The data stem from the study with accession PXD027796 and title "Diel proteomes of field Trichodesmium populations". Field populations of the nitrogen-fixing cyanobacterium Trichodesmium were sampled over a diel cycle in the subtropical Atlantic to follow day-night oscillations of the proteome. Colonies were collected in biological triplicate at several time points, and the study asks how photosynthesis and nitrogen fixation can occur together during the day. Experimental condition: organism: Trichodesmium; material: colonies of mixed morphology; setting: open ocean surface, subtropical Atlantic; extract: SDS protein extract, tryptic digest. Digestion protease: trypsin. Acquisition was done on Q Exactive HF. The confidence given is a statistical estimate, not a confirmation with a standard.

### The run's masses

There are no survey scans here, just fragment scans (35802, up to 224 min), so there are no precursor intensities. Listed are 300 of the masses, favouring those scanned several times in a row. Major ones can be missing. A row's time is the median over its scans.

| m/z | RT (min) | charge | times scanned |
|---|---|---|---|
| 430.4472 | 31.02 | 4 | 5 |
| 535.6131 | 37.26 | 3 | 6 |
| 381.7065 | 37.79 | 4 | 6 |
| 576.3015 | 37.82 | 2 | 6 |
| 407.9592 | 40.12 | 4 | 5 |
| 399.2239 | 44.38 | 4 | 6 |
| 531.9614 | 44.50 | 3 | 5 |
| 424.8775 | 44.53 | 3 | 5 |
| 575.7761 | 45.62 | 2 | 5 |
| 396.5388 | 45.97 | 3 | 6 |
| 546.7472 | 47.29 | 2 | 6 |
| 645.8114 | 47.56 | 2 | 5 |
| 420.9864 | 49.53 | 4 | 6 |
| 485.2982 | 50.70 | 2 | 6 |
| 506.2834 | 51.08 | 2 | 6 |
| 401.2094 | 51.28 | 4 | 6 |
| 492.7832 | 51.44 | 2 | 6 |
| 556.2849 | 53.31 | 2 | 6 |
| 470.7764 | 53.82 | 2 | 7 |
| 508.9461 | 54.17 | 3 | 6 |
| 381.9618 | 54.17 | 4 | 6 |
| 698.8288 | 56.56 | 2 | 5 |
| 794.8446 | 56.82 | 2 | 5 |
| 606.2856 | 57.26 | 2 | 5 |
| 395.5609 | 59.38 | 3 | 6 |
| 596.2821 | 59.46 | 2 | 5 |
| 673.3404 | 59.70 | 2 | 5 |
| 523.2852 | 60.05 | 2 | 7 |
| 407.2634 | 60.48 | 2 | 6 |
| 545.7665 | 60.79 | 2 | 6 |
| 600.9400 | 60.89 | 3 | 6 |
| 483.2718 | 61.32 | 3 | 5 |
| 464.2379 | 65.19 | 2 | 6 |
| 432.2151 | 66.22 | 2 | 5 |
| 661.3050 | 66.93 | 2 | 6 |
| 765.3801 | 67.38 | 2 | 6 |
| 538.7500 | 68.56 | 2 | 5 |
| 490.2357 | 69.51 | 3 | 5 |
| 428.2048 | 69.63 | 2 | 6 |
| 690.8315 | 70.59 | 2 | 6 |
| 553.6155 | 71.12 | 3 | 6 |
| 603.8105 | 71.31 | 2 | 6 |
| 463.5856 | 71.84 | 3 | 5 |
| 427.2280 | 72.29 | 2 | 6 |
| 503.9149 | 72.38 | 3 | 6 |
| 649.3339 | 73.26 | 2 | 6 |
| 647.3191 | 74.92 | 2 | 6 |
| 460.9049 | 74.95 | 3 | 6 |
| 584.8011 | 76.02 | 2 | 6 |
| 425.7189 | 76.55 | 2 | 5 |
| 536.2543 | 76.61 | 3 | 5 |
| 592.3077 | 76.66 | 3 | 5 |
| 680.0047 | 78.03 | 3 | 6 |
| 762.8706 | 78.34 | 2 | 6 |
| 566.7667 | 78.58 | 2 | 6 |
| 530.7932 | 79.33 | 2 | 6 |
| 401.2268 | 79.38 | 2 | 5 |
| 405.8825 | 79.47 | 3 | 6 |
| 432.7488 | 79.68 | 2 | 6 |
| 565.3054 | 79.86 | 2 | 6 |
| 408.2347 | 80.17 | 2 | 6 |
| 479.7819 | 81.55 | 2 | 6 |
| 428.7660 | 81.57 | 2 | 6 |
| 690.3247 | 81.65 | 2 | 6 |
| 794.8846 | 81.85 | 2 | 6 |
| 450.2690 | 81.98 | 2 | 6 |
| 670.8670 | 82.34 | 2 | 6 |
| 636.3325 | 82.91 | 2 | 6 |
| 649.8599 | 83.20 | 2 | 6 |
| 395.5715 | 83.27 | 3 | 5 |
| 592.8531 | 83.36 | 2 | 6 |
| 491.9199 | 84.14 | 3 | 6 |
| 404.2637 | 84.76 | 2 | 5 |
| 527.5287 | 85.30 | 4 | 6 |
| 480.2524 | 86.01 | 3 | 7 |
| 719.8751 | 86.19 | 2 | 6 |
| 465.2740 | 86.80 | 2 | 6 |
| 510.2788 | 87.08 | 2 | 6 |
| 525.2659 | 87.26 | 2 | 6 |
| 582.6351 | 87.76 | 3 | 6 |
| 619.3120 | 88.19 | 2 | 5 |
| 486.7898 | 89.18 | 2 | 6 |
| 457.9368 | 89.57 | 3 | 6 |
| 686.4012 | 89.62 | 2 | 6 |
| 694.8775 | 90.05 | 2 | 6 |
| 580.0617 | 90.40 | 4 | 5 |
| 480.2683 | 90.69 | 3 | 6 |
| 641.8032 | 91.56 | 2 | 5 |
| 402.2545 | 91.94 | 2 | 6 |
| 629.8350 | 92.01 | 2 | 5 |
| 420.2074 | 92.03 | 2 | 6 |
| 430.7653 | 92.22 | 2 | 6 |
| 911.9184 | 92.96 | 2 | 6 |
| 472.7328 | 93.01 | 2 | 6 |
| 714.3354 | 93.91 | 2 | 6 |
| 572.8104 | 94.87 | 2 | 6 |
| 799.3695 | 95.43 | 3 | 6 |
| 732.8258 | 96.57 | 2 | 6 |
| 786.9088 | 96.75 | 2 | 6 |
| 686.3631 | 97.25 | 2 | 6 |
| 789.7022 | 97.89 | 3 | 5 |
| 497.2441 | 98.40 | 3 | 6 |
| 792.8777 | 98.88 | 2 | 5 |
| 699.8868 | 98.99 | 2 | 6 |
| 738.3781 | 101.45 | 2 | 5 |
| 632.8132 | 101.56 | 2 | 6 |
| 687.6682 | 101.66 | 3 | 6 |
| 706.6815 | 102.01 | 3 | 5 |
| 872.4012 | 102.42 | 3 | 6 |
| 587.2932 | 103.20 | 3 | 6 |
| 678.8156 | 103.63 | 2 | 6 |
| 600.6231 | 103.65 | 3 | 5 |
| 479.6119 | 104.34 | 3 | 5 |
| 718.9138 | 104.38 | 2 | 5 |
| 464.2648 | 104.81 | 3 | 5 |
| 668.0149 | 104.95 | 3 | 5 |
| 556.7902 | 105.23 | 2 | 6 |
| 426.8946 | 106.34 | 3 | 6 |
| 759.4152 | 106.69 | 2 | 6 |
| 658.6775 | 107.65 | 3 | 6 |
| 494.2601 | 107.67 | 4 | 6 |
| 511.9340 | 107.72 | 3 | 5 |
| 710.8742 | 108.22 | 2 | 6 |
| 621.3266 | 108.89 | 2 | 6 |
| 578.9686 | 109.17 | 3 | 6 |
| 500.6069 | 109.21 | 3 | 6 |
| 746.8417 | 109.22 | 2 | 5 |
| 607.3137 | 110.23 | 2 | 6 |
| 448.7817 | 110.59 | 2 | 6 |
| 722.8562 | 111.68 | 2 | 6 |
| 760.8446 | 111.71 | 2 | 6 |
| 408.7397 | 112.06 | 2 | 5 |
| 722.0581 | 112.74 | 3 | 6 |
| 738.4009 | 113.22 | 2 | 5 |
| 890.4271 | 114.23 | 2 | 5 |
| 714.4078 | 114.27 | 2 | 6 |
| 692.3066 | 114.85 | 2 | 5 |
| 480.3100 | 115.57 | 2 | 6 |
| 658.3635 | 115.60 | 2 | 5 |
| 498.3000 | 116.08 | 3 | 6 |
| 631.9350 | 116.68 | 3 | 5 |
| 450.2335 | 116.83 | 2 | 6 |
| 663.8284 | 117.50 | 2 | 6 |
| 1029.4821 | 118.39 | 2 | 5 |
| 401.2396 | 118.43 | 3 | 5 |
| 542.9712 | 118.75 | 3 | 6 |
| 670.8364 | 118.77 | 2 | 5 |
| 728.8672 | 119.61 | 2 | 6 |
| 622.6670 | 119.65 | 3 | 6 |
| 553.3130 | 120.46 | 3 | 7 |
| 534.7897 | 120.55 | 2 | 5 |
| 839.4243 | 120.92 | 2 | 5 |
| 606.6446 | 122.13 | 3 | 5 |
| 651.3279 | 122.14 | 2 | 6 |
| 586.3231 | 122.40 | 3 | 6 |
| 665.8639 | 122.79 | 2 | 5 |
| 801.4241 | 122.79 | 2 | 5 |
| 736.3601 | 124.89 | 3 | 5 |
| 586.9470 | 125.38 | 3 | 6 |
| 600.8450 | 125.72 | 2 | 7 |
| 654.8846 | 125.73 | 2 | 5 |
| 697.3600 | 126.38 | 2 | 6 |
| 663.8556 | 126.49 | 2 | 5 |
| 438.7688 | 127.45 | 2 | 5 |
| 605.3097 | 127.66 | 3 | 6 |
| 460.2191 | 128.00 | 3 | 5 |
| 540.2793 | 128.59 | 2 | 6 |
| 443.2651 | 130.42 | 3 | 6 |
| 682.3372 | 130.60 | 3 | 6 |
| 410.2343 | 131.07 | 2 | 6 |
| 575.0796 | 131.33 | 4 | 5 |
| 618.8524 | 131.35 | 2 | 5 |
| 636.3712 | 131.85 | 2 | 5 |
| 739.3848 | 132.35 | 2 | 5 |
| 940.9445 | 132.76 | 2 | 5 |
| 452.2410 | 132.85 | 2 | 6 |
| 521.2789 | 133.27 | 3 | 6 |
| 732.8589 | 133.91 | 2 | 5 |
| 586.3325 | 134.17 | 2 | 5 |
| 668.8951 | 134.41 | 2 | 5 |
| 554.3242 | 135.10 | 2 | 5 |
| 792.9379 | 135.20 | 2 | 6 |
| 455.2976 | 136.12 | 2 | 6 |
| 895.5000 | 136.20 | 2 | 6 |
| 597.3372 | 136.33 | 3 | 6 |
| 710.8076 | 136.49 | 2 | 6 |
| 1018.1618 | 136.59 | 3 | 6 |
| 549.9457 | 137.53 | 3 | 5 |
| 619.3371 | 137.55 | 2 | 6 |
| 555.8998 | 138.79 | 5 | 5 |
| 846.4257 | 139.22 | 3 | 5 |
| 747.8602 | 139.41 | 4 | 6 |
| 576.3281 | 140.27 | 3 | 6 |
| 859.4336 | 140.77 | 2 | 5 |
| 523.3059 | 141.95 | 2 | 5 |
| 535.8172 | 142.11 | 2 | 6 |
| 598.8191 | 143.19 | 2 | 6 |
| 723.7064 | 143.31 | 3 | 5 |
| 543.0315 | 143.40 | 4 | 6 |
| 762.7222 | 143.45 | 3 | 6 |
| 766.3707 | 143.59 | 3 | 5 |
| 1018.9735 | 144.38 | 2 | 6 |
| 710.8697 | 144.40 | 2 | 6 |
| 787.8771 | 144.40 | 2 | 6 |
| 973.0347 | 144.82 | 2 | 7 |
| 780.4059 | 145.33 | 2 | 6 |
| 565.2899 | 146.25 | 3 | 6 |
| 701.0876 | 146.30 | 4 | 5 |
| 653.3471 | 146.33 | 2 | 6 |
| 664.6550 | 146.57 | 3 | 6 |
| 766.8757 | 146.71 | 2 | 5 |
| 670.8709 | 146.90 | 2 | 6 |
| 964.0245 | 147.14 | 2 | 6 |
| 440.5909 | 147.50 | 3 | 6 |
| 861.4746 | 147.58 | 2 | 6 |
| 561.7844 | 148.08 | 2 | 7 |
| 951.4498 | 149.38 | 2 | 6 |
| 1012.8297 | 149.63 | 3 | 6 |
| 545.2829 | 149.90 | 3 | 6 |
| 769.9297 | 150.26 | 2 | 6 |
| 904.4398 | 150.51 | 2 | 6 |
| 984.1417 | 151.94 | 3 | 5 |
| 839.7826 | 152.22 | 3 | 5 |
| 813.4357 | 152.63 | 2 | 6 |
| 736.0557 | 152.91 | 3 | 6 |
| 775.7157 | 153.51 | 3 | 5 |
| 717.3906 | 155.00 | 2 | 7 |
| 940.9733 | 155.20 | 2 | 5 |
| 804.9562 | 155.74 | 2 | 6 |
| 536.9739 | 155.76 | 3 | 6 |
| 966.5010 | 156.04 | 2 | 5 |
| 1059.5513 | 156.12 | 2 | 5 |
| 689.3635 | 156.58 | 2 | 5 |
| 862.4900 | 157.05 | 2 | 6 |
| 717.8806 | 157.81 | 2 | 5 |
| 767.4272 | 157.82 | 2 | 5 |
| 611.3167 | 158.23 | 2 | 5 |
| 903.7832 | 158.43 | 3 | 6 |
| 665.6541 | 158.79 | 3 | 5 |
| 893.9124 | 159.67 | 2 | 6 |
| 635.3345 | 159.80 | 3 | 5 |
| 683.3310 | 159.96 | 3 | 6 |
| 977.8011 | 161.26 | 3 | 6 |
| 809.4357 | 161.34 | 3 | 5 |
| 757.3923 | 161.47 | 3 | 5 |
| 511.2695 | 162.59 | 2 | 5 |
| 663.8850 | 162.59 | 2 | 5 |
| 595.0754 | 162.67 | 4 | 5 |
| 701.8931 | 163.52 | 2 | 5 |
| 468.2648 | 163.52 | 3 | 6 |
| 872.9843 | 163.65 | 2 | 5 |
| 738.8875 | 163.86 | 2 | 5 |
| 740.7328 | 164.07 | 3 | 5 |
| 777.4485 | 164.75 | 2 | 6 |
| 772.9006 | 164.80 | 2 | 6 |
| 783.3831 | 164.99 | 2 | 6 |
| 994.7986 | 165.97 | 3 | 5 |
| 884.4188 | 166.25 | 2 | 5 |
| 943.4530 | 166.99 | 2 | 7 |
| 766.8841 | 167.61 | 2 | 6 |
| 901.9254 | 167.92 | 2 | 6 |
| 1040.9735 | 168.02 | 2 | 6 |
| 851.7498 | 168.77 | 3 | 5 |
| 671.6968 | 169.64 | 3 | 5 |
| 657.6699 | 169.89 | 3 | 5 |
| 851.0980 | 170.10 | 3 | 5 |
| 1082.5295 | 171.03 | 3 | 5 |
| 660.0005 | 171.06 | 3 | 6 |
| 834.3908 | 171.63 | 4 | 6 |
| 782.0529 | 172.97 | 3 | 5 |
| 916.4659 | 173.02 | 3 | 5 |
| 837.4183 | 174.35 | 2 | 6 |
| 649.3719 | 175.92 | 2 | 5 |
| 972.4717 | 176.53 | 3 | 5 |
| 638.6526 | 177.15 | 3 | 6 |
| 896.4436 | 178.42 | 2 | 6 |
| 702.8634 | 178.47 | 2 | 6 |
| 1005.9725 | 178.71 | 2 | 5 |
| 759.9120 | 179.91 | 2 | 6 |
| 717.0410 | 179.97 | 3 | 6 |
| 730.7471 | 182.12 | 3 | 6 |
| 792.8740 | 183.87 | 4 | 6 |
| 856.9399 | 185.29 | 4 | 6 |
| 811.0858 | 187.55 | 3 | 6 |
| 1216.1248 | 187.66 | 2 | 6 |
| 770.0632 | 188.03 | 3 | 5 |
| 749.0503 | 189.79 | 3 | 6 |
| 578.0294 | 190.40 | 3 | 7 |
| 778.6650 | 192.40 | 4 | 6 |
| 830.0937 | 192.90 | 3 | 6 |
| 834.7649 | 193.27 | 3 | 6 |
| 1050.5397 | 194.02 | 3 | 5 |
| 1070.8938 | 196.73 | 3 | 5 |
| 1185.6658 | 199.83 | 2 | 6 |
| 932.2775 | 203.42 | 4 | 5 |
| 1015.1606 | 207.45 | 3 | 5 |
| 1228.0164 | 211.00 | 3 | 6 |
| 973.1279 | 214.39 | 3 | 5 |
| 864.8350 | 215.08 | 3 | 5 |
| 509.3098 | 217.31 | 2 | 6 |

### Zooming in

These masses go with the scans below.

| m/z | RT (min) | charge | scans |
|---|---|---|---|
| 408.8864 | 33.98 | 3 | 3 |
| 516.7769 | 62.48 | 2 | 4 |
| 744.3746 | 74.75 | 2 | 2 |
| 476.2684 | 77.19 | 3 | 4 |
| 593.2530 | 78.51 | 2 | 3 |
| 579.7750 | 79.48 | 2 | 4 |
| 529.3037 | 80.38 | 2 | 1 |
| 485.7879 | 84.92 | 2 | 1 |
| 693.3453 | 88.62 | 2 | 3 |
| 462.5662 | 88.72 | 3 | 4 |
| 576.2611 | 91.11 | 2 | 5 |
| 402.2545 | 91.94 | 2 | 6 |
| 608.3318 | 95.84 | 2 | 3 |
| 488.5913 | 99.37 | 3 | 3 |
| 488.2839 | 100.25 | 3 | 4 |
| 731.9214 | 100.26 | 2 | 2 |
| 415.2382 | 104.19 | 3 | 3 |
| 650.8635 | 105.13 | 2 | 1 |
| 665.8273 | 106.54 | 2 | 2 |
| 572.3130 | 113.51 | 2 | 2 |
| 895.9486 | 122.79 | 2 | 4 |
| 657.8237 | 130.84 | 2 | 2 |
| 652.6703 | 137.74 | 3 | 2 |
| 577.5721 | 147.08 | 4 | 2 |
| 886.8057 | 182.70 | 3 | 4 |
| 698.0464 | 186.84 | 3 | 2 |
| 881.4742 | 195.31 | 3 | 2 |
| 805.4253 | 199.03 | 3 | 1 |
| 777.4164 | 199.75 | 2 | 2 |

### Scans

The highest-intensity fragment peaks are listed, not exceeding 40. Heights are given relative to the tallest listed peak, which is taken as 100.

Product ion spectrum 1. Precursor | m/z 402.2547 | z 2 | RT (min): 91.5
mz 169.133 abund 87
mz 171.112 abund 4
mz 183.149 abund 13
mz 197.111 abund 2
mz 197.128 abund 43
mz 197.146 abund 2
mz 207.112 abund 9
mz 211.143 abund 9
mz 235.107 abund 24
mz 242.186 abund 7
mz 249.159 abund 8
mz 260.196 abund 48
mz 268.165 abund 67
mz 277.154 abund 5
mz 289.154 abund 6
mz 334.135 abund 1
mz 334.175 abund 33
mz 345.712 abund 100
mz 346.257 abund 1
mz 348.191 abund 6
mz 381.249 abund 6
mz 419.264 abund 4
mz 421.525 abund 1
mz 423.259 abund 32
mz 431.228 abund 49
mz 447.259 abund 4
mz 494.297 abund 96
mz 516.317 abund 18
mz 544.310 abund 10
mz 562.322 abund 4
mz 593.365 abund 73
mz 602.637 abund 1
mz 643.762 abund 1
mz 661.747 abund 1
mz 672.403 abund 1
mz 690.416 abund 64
Suggested sequence: IPVAYLK
Confidence in the match: good
Close rivals: none
Peak identities:
y2 260.196
y3 423.259
y4 494.297
y5 593.365
y6 690.416
y6²⁺ 345.712
b2 211.143
b4 381.249
b5 544.310
y2-H2O 242.186
a2 183.149
a5 516.317
PV-CO internal 169.133
VA internal 171.112
PV internal 197.128
AY-CO internal 207.112
AY internal 235.107
YL-CO internal 249.159
PVA internal 268.165
YL internal 277.154
VAY internal 334.175
AYL internal 348.191
PVAY internal 431.228
VAYL internal 447.259

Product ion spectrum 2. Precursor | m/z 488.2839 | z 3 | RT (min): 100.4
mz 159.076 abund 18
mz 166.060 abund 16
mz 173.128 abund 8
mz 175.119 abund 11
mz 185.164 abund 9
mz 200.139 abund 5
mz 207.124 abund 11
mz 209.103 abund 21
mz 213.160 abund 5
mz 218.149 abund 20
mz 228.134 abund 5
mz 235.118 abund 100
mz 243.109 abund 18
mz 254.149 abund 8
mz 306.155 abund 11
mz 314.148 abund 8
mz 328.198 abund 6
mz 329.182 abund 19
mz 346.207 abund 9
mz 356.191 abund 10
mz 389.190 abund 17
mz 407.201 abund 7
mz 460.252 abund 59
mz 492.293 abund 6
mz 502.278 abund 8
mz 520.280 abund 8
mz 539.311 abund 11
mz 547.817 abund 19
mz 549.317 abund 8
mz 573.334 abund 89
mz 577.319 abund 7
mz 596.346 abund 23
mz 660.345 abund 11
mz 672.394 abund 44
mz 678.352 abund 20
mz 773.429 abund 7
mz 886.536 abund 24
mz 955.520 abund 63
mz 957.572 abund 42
Suggested sequence: ASLPHATIVLNQAK
Confidence in the match: firm
Close rivals: none
Peak identities:
y2 218.149
y3 346.207
y4 460.252
y5 573.334
y6 672.394
y8 886.536
y9 957.572
y10²⁺ 547.817
y11²⁺ 596.346
b2 159.076
b7 678.352
y2-H2O 200.139
y3-NH3 329.182
y6-NH3²⁺ 328.198
y10-NH3²⁺ 539.311
b3-H2O 254.149
b7-H2O 660.345
b8-H2O 773.429
IV-CO internal 185.164
PH-CO internal 207.124
HA internal 209.103
IV internal 213.160
LN internal 228.134
PH internal 235.118
NQ internal 243.109
PHA internal 306.155
NQA internal 314.148
LNQ internal 356.191
PHAT internal 407.201

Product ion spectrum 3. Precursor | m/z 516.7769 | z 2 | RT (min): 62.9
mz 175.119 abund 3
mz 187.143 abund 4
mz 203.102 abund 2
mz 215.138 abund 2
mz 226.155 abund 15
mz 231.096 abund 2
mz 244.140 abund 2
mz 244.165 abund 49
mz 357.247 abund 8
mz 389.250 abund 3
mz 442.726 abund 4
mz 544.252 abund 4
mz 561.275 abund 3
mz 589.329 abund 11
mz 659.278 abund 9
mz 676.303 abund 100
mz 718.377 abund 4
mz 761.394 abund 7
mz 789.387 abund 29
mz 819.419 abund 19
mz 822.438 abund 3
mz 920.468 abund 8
Suggested sequence: RFQQ[Deamidated]DLPK
Confidence in the match: tentative
Close rivals: RFQ[Deamidated]QDLPK, speculative
Peak identities (top candidate):
y2 244.165
y3 357.247
b4 561.275
b5 676.303
b6 789.387
y2-H2O 226.155
b4-NH3 544.252
b5-NH3 659.278
a6 761.394

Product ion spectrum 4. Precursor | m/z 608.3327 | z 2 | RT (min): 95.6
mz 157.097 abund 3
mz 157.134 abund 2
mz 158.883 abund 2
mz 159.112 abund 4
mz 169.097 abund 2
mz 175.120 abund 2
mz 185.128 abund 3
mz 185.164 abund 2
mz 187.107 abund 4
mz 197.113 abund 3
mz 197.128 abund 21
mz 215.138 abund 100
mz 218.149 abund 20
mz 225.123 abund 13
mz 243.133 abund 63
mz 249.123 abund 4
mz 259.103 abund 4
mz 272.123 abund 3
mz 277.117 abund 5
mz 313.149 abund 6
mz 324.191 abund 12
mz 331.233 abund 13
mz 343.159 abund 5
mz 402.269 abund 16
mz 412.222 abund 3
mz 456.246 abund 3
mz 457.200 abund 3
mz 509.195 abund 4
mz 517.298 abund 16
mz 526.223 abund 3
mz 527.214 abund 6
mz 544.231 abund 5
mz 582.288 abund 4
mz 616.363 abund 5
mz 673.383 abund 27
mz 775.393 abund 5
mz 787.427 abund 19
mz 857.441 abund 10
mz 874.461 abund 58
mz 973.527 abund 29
Suggested sequence: ELVSNGVDAIAK
Confidence in the match: firm
Close rivals: none
Peak identities:
y2 218.149
y3 331.233
y4 402.269
y5 517.298
y6 616.363
y7 673.383
y8 787.427
y9 874.461
y10 973.527
b2 243.133
y9-NH3 857.441
b2-H2O 225.123
b3-H2O 324.191
b6-H2O 582.288
a2 215.138
GV internal 157.097
AI-CO internal 157.134
VS-CO internal 159.112
VS-H2O internal 169.097
AI internal 185.128
VS internal 187.107
SNG internal 259.103
GVD internal 272.123
GVDA internal 343.159

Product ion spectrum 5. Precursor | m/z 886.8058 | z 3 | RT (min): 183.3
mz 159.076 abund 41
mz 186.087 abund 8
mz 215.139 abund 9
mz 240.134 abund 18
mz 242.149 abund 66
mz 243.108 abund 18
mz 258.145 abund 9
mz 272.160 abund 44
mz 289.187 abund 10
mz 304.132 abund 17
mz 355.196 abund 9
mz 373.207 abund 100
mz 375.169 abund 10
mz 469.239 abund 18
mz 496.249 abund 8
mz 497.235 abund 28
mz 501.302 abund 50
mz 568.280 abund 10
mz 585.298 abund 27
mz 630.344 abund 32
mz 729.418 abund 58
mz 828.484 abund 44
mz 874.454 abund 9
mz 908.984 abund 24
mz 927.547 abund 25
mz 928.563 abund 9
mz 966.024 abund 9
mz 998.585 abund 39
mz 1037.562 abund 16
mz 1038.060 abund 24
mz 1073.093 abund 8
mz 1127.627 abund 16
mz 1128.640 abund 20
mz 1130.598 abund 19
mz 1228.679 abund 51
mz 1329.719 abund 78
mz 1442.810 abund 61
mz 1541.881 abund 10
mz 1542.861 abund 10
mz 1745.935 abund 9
Suggested sequence: SALQNAGSIAGM[Oxidation]VLTTEAVVVEKPEK
Confidence in the match: firm
Close rivals: none
Peak identities:
y3 373.207
y4 501.302
y5 630.344
y6 729.418
y7 828.484
y8 927.547
y9 998.585
y10 1127.627
y11 1228.679
y12 1329.719
y13 1442.810
y14 1541.881
y16 1745.935
y17²⁺ 908.984
y20²⁺ 1037.562
b2 159.076
b3 272.160
b6 585.298
y2-H2O 258.145
y3-H2O 355.196
y4-H2O²⁺ 242.149
b5-H2O 496.249
b5-NH3 497.235
b6-NH3 568.280
NA internal 186.087
LT internal 215.139
QN internal 243.108
GM[Oxidation]V internal 304.132
AGM[Oxidation]V internal 375.169
y20²⁺ M+1 1038.060
y10 M+1 1128.640

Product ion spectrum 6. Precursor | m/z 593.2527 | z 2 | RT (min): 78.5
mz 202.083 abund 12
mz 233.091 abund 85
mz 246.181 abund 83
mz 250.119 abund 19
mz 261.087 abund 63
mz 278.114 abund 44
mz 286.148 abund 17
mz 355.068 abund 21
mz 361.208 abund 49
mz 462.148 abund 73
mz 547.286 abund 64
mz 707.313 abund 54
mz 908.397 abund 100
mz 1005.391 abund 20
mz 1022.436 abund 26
Suggested sequence: YNSNC[Carbamidomethyl]WDVK
Confidence in the match: firm
Close rivals: none
Peak identities:
y2 246.181
y3 361.208
y4 547.286
y5 707.313
y7 908.397
y8 1022.436
b2 278.114
b2-NH3 261.087
a2 250.119
NS internal 202.083

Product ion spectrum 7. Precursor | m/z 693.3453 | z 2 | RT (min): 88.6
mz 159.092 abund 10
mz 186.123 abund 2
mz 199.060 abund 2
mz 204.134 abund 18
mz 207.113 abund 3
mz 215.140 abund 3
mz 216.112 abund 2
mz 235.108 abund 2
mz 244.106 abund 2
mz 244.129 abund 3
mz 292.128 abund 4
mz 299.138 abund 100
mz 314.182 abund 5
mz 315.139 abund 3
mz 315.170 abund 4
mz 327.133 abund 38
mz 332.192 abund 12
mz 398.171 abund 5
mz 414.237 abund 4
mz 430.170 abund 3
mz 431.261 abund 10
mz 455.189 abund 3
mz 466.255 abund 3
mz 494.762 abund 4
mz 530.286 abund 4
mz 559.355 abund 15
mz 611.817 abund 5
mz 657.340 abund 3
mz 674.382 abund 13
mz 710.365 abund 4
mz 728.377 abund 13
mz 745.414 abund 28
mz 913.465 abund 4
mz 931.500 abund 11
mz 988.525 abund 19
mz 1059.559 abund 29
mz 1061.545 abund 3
Suggested sequence: YYAGWADKVQGK
Confidence in the match: firm
Close rivals: none
Peak identities:
y2 204.134
y3 332.192
y4 431.261
y5 559.355
y6 674.382
y7 745.414
y8 931.500
y8²⁺ 466.255
y9 988.525
y9²⁺ 494.762
y10 1059.559
y10²⁺ 530.286
y11²⁺ 611.817
b2 327.133
b3 398.171
b4 455.189
y2-H2O 186.123
y3-H2O 314.182
y3-NH3 315.170
y4-NH3 414.237
a2 299.138
YA-CO internal 207.113
GW-CO internal 216.112
YA internal 235.108
GW internal 244.106
DK internal 244.129
YAG internal 292.128
GWAD internal 430.170
immonium W 159.092

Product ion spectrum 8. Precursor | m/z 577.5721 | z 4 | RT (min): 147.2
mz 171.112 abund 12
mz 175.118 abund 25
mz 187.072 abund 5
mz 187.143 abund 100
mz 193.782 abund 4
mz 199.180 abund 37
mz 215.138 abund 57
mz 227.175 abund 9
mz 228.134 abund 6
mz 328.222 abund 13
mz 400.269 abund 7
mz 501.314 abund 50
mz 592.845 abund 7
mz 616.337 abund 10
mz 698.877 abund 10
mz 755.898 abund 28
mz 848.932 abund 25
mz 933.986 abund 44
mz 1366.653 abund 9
Suggested sequence: TLLIGLGENPDREGLLDTPKR
Confidence in the match: firm
Close rivals: none
Peak identities:
y1 175.118
y3 400.269
y4 501.314
y5 616.337
y10²⁺ 592.845
y12²⁺ 698.877
y13²⁺ 755.898
y15²⁺ 848.932
y17²⁺ 933.986
b2 215.138
b3 328.222
a2 187.143
IG internal 171.112
GE internal 187.072
LL-CO internal 199.180
LL internal 227.175
GLG internal 228.134

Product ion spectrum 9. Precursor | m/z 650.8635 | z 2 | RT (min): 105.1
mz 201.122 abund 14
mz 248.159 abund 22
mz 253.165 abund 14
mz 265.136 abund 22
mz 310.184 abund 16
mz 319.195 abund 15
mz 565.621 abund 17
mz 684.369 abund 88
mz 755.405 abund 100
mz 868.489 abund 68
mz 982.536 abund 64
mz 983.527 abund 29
Suggested sequence: [Carbamidomethyl]-LRLEDAINATK
Confidence in the match: speculative
Close rivals: [Carbamidomethyl]-LRIEDALNATK, speculative; LRLE[Carbamidomethyl]DAINATK, speculative; LRLED[Carbamidomethyl]AINATK, speculative
Peak identities (top candidate):
y2 248.159
y3 319.195
b5 684.369
b6 755.405
b7 868.489
b8 982.536
b2-NH3 310.184

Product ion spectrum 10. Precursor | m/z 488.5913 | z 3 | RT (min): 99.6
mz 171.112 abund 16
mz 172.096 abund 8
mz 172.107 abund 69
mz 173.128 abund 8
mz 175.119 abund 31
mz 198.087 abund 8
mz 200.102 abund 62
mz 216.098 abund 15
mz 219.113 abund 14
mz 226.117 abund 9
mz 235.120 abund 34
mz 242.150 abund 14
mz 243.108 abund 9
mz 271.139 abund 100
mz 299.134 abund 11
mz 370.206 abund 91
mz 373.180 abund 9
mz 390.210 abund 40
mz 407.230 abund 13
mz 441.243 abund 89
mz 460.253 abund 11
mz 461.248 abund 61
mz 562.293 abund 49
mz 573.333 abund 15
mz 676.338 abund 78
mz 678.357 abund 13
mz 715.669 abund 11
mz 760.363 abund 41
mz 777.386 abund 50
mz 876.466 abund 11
Suggested sequence: [Carbamidomethyl]-AAAVAFVTNTASQR
Confidence in the match: fair
Close rivals: none
Peak identities:
y1 175.119
y3 390.210
y4 461.248
y5 562.293
y6 676.338
y7 777.386
y8 876.466
b2 200.102
b3 271.139
b4 370.206
b5 441.243
y3-NH3 373.180
y7-NH3 760.363
a2 172.107
AV internal 171.112
TN-H2O internal 198.087
TN internal 216.098
AF internal 219.113
AAV internal 242.150

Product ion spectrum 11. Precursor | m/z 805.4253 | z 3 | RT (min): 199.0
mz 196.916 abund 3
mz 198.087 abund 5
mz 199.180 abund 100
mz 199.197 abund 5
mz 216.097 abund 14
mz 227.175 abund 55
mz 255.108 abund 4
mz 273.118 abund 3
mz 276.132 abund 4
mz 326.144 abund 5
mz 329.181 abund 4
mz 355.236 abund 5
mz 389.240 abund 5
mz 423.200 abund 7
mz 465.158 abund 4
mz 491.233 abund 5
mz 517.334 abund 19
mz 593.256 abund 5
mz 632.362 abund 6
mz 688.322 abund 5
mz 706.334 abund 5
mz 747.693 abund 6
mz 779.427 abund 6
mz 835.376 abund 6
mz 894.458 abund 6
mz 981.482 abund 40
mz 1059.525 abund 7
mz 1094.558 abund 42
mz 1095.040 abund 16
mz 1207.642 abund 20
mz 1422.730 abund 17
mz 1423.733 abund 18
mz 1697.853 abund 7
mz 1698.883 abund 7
Suggested sequence: LLAGSQFFQSQLISDFDKLEK
Confidence in the match: firm
Close rivals: none
Peak identities:
y3 389.240
y4 517.334
y5 632.362
y6 779.427
y7 894.458
y8 981.482
y9 1094.558
y10 1207.642
y12 1422.730
y14 1697.853
b2 227.175
b4 355.236
a2 199.180
SQ-H2O internal 198.087
SQ internal 216.097
GSQ-H2O internal 255.108
GSQ internal 273.118
QF internal 276.132
SQL internal 329.181
QFF internal 423.200
SDFD internal 465.158
y12 M+1 1423.733

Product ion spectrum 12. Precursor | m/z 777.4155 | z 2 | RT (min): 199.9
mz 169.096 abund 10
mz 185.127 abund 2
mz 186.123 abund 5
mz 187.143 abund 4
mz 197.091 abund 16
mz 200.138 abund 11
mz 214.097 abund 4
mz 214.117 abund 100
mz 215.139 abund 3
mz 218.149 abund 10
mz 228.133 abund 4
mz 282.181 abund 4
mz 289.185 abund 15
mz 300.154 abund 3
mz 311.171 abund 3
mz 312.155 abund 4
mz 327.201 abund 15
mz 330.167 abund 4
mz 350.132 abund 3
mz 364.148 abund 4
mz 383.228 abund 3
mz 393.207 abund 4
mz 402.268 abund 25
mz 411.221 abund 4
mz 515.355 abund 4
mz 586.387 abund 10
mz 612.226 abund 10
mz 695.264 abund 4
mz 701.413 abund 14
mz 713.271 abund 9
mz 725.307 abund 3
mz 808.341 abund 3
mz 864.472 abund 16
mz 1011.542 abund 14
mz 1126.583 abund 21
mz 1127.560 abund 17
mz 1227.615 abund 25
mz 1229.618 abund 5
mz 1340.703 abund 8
Suggested sequence: VNLTDFYDAILAAK
Confidence in the match: firm
Close rivals: none
Peak identities:
y2 218.149
y3 289.185
y4 402.268
y5 515.355
y6 586.387
y7 701.413
y8 864.472
y9 1011.542
y10 1126.583
y11 1227.615
y12 1340.703
b2 214.117
b3 327.201
y2-H2O 200.138
b2-NH3 197.091
b4-NH3 411.221
a2 186.123
AI internal 185.127
LT-CO internal 187.143
LT internal 215.139
NL internal 228.133
DAI internal 300.154
LTD-H2O internal 312.155
LTD internal 330.167
YDA internal 350.132
TDF internal 364.148

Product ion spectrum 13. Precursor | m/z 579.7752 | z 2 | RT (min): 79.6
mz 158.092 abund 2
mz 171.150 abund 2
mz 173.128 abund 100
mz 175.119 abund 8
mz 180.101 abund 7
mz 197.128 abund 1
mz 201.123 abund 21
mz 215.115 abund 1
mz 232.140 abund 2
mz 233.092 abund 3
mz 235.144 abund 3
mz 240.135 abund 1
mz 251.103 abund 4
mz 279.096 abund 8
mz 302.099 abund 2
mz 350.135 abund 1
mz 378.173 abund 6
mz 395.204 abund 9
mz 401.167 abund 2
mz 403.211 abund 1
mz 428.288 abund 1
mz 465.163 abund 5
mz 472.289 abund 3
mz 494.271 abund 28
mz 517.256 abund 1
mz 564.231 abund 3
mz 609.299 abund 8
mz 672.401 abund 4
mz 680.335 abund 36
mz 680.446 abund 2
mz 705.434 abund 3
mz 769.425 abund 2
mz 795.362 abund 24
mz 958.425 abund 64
Suggested sequence: TVYDADVYGR
Confidence in the match: firm
Close rivals: none
Peak identities:
y1 175.119
y2 232.140
y3 395.204
y4 494.271
y5 609.299
y6 680.335
y7 795.362
y8 958.425
b2 201.123
y1-NH3 158.092
y2-NH3 215.115
y3-NH3 378.173
a2 173.128
YD-CO internal 251.103
YD internal 279.096
DAD internal 302.099
YDA internal 350.135
DADV internal 401.167
YDAD internal 465.163

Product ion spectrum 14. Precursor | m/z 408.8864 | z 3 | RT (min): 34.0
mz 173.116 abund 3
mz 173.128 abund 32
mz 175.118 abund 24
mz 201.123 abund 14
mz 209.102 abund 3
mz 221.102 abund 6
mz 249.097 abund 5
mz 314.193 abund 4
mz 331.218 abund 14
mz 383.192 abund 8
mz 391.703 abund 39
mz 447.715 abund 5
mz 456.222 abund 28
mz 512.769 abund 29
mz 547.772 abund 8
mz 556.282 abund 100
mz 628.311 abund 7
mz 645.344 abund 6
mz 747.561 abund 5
Suggested sequence: ISLEHANERR
Confidence in the match: firm
Close rivals: none
Peak identities:
y1 175.118
y2 331.218
y5 645.344
y6²⁺ 391.703
y7²⁺ 456.222
y8²⁺ 512.769
y9²⁺ 556.282
b2 201.123
b7²⁺ 383.192
b8²⁺ 447.715
y2-NH3 314.193
y5-NH3 628.311
y9-NH3²⁺ 547.772
a2 173.128
HA internal 209.102

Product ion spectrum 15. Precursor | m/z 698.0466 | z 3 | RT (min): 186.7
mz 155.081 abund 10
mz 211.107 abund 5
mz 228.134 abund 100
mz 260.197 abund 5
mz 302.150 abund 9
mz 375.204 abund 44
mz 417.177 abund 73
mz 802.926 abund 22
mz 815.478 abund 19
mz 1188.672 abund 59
Suggested sequence: INFIPGFDPYIGNIRDLK
Confidence in the match: good
Close rivals: none
Peak identities:
y2 260.197
y7 815.478
y10 1188.672
y14²⁺ 802.926
b2 228.134
b3 375.204
b2-NH3 211.107
PG internal 155.081
PGF internal 302.150
PGFD internal 417.177

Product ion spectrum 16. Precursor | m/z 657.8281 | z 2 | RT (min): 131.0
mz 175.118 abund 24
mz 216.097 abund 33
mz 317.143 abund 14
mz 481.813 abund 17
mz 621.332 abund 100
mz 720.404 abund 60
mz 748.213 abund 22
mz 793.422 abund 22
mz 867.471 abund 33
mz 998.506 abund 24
Suggested sequence: TNTMFVPYVSR
Confidence in the match: firm
Close rivals: none
Peak identities:
y1 175.118
y5 621.332
y6 720.404
y7 867.471
y8 998.506
b2 216.097
b3 317.143

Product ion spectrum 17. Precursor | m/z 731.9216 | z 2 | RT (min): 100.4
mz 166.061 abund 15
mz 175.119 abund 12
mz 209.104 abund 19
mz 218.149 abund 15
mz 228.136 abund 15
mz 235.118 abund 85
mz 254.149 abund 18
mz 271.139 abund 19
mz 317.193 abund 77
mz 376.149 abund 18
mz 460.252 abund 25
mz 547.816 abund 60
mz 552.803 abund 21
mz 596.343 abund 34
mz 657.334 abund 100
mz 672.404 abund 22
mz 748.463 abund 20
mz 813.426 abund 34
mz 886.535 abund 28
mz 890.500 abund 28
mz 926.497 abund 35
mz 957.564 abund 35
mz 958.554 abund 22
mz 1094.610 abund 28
Same neutral mass as scan 2, in a different charge state and at about the same time. The peaks in common include that scan's y2, y4, y6, y8, y9, y10²⁺ and y11²⁺.
Suggested sequence: ASLPHATIVLNQAK
Confidence in the match: firm
Close rivals: none
Peak identities:
y2 218.149
y4 460.252
y6 672.404
y8 886.535
y9 957.564
y10 1094.610
y10²⁺ 547.816
y11²⁺ 596.343
b9 890.500
b3-H2O 254.149

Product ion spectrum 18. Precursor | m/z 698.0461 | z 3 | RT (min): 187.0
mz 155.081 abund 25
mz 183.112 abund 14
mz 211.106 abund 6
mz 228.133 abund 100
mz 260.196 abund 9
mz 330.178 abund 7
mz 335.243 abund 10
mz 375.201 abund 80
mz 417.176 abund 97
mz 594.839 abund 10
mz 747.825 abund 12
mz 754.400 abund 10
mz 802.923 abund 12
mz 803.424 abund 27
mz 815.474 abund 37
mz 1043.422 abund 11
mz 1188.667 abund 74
Same precursor as scan 15 and at about the same time. Shared peaks include that scan's b2, b3, y2, y7, y10 and y14²⁺.
Suggested sequence: INFIPGFDPYIGNIRDLK
Confidence in the match: good
Close rivals: none
Peak identities:
y2 260.196
y7 815.474
y10 1188.667
y10²⁺ 594.839
y13²⁺ 754.400
y14²⁺ 802.923
b2 228.133
b3 375.201
b2-NH3 211.106
PG internal 155.081
PGFD internal 417.176

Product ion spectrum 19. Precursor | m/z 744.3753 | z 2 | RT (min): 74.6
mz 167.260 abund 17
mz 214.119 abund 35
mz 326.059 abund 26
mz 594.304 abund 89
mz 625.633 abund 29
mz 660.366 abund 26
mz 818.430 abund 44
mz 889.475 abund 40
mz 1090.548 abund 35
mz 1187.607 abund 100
Suggested sequence: VNSPGGSASASEVIGR
Confidence in the match: good
Close rivals: none
Peak identities:
y6 660.366
y8 818.430
y9 889.475
y12 1090.548
y13 1187.607
y13²⁺ 594.304
b2 214.119

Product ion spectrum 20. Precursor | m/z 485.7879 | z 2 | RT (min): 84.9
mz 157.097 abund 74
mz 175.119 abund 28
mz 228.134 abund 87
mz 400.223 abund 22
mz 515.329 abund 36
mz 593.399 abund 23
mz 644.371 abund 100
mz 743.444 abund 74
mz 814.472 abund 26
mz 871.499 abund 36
Suggested sequence: VGAVELQVR
Confidence in the match: firm
Close rivals: none
Peak identities:
y1 175.119
y4 515.329
y5 644.371
y6 743.444
y7 814.472
y8 871.499
b2 157.097
b3 228.134

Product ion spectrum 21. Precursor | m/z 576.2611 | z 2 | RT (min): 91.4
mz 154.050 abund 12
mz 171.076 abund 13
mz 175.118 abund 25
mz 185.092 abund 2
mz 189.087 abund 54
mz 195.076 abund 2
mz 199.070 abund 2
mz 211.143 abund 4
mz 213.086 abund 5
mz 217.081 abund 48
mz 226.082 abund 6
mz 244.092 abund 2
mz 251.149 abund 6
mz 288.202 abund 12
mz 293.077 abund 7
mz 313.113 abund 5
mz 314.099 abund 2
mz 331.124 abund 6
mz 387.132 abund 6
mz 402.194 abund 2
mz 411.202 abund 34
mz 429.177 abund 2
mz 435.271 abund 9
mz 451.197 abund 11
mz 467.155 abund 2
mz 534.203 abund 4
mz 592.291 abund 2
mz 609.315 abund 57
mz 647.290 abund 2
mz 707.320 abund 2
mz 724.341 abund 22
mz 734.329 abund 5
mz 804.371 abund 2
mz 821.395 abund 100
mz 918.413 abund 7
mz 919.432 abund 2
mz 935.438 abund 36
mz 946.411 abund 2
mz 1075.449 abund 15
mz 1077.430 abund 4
Suggested sequence: SENPDC[Propionamide]FIR
Confidence in the match: good
Close rivals: none
Peak identities:
y1 175.118
y2 288.202
y3 435.271
y4 609.315
y5 724.341
y6 821.395
y6²⁺ 411.202
y7 935.438
b2 217.081
b3 331.124
y4-NH3 592.291
y5-NH3 707.320
y6-NH3 804.371
y6-H2O²⁺ 402.194
y7-NH3 918.413
b2-H2O 199.070
b3-H2O 313.113
b3-NH3 314.099
a2 189.087
PD-CO internal 185.092
PD internal 213.086
EN-H2O internal 226.082
EN internal 244.092
PDC[Propionamide] internal 387.132
PDC[Propionamide]F internal 534.203

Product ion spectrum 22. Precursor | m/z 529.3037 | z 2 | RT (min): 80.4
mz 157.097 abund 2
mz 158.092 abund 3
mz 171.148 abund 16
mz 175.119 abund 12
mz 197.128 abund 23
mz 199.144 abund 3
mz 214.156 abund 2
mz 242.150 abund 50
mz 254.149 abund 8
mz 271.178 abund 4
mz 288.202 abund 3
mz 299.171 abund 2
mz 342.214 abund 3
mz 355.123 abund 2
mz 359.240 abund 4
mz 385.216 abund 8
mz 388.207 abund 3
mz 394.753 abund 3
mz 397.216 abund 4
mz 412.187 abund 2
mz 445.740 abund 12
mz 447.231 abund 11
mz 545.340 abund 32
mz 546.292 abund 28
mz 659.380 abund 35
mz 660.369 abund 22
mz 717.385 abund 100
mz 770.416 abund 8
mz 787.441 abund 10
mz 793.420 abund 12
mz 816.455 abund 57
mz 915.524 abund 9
Suggested sequence: AAVVGDSVAIR
Confidence in the match: firm
Close rivals: none
Peak identities:
y1 175.119
y2 288.202
y3 359.240
y5 545.340
y6 660.369
y7 717.385
y8 816.455
y9 915.524
b3 242.150
y1-NH3 158.092
y2-NH3 271.178
y3-NH3 342.214
a3 214.156
VG internal 157.097
VV-CO internal 171.148
VV internal 199.144

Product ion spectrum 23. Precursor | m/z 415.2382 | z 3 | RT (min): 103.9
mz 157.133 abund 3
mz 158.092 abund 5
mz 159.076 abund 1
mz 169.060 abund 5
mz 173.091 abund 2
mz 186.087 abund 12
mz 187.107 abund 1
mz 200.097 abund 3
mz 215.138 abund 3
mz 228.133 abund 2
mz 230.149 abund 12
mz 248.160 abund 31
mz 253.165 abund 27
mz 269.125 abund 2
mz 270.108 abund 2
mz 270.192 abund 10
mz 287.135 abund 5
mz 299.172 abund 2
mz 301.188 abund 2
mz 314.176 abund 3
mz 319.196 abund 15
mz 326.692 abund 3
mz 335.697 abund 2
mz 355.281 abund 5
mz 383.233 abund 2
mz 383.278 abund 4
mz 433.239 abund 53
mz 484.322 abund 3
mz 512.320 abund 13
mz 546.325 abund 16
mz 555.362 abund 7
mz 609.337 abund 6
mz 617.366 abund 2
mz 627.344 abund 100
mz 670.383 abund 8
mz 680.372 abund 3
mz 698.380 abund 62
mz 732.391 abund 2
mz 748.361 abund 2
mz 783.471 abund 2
Suggested sequence: LRLEDAINATK
Confidence in the match: tentative
Close rivals: LRIEDALNATK, tentative; LRLEDALNATK, speculative
Peak identities (top candidate):
y2 248.160
y3 319.196
y4 433.239
y5 546.325
y6 617.366
y7 732.391
b2 270.192
b3 383.278
b4 512.320
b5 627.344
b5²⁺ 314.176
b6 698.380
y2-H2O 230.149
y3-H2O 301.188
b2-NH3 253.165
b5-H2O 609.337
b6-H2O 680.372
a3 355.281
a4 484.322
a6 670.383
NA-CO internal 158.092
AT internal 173.091
NA internal 186.087
IN internal 228.133
NAT-H2O internal 269.125
NAT internal 287.135
AIN internal 299.172

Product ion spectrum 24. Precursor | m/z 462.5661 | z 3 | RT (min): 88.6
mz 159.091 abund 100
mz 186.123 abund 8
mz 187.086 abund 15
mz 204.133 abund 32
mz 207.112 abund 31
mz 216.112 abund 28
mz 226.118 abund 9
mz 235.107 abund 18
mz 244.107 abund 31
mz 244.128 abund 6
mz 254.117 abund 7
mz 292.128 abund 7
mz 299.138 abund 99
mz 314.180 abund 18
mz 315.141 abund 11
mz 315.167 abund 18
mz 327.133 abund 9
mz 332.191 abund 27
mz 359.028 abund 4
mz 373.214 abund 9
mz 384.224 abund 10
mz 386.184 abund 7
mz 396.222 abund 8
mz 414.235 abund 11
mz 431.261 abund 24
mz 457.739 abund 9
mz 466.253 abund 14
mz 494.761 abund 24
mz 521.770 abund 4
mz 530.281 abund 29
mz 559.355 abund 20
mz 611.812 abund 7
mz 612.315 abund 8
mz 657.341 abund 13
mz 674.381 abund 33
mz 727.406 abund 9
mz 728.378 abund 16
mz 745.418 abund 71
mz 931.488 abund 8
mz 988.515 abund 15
Same neutral mass as scan 7, in a different charge state and at about the same time. The peaks in common include that scan's y6, y7, y8, y8²⁺, y9, y9²⁺, y10²⁺ and y11²⁺.
Suggested sequence: YYAGWADKVQGK
Confidence in the match: firm
Close rivals: none
Peak identities:
y2 204.133
y3 332.191
y4 431.261
y5 559.355
y6 674.381
y7 745.418
y7²⁺ 373.214
y8 931.488
y8²⁺ 466.253
y9 988.515
y9²⁺ 494.761
y10²⁺ 530.281
y11²⁺ 611.812
b2 327.133
y2-H2O 186.123
y3-H2O 314.180
y3-NH3 315.167
y4-NH3 414.235
y7-H2O 727.406
y8-NH3²⁺ 457.739
y10-NH3²⁺ 521.770
a2 299.138
YA-CO internal 207.112
GW-CO internal 216.112
YA internal 235.107
GW internal 244.107
DK internal 244.128
YAG internal 292.128
AGWA internal 386.184
immonium W 159.091
y11²⁺ M+1 612.315

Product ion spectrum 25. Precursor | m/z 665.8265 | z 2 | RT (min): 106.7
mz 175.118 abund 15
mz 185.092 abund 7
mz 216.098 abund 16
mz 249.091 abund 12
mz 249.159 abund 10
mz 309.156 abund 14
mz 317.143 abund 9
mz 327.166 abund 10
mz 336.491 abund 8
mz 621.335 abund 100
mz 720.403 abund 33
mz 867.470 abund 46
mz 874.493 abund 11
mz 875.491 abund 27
Compared with scan 16, the neutral mass is about 16.00 Da heavier. Recurring here: that scan's b2, b3, y1, y5, y6 and y7.
Suggested sequence: TNTM[Oxidation]FVPYVSR
Confidence in the match: firm
Close rivals: none
Peak identities:
y1 175.118
y5 621.335
y6 720.403
y7 867.470
b2 216.098
b3 317.143
TM[Oxidation] internal 249.091

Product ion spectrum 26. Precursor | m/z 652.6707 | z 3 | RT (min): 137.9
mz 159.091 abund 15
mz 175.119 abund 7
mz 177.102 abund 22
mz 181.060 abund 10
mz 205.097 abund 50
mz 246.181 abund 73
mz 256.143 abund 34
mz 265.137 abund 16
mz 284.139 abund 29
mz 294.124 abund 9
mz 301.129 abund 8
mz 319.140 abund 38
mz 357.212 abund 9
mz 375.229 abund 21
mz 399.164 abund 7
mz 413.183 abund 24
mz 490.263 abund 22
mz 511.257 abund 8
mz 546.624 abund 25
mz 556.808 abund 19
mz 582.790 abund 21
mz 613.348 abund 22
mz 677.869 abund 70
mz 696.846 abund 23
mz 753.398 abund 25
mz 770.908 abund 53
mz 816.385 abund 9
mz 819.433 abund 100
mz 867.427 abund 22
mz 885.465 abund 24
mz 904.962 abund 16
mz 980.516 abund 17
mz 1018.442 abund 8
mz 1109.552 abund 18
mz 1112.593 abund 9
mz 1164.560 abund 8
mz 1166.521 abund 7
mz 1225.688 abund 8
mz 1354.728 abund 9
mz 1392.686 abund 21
Suggested sequence: FGNPWEIARPGEQVEVK
Confidence in the match: firm
Close rivals: none
Peak identities:
y2 246.181
y8 885.465
y10 1112.593
y10²⁺ 556.808
y11 1225.688
y11²⁺ 613.348
y12 1354.728
y12²⁺ 677.869
y13²⁺ 770.908
y14²⁺ 819.433
y14³⁺ 546.624
y16²⁺ 904.962
b2 205.097
b3 319.140
y3-H2O 357.212
b3-H2O 301.129
b4-NH3 399.164
a2 177.102
PW-CO internal 256.143
PW internal 284.139
PWE internal 413.183
PWEIAR internal 753.398
immonium W 159.091

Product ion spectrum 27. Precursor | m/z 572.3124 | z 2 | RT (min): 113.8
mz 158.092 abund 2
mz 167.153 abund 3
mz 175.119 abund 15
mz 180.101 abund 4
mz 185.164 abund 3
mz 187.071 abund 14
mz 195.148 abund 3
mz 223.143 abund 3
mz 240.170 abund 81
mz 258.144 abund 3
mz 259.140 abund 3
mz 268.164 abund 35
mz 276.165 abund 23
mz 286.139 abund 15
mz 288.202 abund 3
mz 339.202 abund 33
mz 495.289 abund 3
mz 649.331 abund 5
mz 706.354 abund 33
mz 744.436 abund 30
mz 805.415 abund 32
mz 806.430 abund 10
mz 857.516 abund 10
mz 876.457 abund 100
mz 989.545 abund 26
Suggested sequence: [Carbamidomethyl]-PIAVGMIETR
Confidence in the match: good
Close rivals: none
Peak identities:
y1 175.119
y2 276.165
y5 649.331
y6 706.354
y7 805.415
y8 876.457
y9 989.545
b2 268.164
b3 339.202
b5 495.289
y1-NH3 158.092
y2-NH3 259.140
a2 240.170

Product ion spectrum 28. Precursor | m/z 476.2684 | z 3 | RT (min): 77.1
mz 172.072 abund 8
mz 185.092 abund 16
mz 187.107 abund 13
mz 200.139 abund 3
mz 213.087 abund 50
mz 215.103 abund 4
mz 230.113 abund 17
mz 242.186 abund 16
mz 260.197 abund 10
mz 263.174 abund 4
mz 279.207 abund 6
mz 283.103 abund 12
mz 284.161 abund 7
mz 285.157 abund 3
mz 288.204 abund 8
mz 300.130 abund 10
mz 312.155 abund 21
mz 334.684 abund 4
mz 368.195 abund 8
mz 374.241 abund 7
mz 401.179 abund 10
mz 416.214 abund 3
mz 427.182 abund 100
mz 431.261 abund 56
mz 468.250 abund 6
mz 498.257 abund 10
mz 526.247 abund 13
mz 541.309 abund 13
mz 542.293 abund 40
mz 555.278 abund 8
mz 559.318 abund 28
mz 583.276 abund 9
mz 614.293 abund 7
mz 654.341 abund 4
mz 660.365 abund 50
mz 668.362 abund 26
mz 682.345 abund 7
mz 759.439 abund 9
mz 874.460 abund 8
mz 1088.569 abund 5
Suggested sequence: LKPDVDVTQGNIK
Confidence in the match: firm
Close rivals: none
Peak identities:
y2 260.197
y3 374.241
y4 431.261
y5 559.318
y6 660.365
y7 759.439
y8 874.460
y10 1088.569
b2 242.186
b6 668.362
b6²⁺ 334.684
y5-NH3 542.293
GN internal 172.072
PD-CO internal 185.092
DV-CO internal 187.107
PD internal 213.087
DV internal 215.103
TQ internal 230.113
GNI internal 285.157
QGN internal 300.130
PDV internal 312.155
TQGN internal 401.179
PDVD internal 427.182
PDVDV internal 526.247

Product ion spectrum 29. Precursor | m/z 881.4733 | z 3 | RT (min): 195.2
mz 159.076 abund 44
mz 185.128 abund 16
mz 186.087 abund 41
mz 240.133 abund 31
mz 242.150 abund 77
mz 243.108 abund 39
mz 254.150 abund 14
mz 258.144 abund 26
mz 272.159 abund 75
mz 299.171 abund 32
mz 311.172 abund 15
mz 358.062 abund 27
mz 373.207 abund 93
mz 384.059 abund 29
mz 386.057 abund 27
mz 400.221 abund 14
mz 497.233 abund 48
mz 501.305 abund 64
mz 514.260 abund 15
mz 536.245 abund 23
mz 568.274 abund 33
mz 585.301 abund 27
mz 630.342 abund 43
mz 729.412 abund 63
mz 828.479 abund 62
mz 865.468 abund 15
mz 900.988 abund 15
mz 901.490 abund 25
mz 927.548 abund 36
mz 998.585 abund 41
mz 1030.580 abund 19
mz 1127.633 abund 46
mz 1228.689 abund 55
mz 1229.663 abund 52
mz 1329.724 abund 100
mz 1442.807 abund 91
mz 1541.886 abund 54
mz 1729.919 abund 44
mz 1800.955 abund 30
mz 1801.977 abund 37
Compared with scan 5, the neutral mass is about 16.00 Da lighter. Shared peaks include scan 5's y6, y7, y8, y9, y10, y12, y13 and y14. Moved by the same mass, divided by the ion's charge: scan 5's y16 to 1729.919, y17²⁺ to 900.988.
Suggested sequence: SALQNAGSIAGMVLTTEAVVVEKPEK
Confidence in the match: firm
Close rivals: none
Peak identities:
y3 373.207
y4 501.305
y5 630.342
y6 729.412
y7 828.479
y8 927.548
y9 998.585
y10 1127.633
y12 1329.724
y13 1442.807
y14 1541.886
y16 1729.919
y16²⁺ 865.468
y17 1800.955
y17²⁺ 900.988
b2 159.076
b3 272.159
b4 400.221
b5 514.260
b6 585.301
y2-H2O 258.144
y4-H2O²⁺ 242.150
b3-H2O 254.150
b5-NH3 497.233
b6-NH3 568.274
AL internal 185.128
NA internal 186.087
QN internal 243.108
y17²⁺ M+1 901.490

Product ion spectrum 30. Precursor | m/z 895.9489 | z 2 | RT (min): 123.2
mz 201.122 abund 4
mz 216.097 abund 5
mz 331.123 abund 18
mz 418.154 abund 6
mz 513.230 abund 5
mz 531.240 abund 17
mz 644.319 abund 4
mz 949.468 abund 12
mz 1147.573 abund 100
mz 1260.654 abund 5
Suggested sequence: LSSQDIPTPYNGTLER
Confidence in the match: good
Close rivals: none
Peak identities:
y8 949.468
y10 1147.573
y11 1260.654
b2 201.122
b5 531.240
b6 644.319
b5-H2O 513.230
SQ internal 216.097
SQD internal 331.123
SSQD internal 418.154

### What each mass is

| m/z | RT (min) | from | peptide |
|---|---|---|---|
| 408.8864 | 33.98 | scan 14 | ISLEHANERR |
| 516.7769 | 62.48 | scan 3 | RFQQ[Deamidated]DLPK (only a guess) |
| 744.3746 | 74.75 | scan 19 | VNSPGGSASASEVIGR |
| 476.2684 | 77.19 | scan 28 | LKPDVDVTQGNIK |
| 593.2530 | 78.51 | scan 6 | YNSNC[Carbamidomethyl]WDVK |
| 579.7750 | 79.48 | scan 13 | TVYDADVYGR |
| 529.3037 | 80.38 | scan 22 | AAVVGDSVAIR |
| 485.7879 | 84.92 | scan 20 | VGAVELQVR |
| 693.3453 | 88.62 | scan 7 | YYAGWADKVQGK |
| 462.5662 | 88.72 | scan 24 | YYAGWADKVQGK |
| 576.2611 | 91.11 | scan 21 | SENPDC[Propionamide]FIR |
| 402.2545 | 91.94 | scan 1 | IPVAYLK |
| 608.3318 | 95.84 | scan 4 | ELVSNGVDAIAK |
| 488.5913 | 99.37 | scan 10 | [Carbamidomethyl]-AAAVAFVTNTASQR (uncertain) |
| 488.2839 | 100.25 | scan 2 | ASLPHATIVLNQAK |
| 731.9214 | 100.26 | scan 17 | ASLPHATIVLNQAK |
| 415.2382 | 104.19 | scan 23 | LRLEDAINATK (I or L uncertain) |
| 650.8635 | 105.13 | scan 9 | [Carbamidomethyl]-LRLEDAINATK (only a guess) |
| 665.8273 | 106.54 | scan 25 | TNTM[Oxidation]FVPYVSR |
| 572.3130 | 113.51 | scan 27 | [Carbamidomethyl]-PIAVGMIETR |
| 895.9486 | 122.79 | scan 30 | LSSQDIPTPYNGTLER |
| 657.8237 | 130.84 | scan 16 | TNTMFVPYVSR |
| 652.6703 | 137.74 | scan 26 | FGNPWEIARPGEQVEVK |
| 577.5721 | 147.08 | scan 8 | TLLIGLGENPDREGLLDTPKR |
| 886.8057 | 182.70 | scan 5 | SALQNAGSIAGM[Oxidation]VLTTEAVVVEKPEK |
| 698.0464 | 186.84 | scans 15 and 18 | INFIPGFDPYIGNIRDLK |
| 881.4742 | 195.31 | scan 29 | SALQNAGSIAGMVLTTEAVVVEKPEK |
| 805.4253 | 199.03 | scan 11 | LLAGSQFFQSQLISDFDKLEK |
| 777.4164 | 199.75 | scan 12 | VNLTDFYDAILAAK |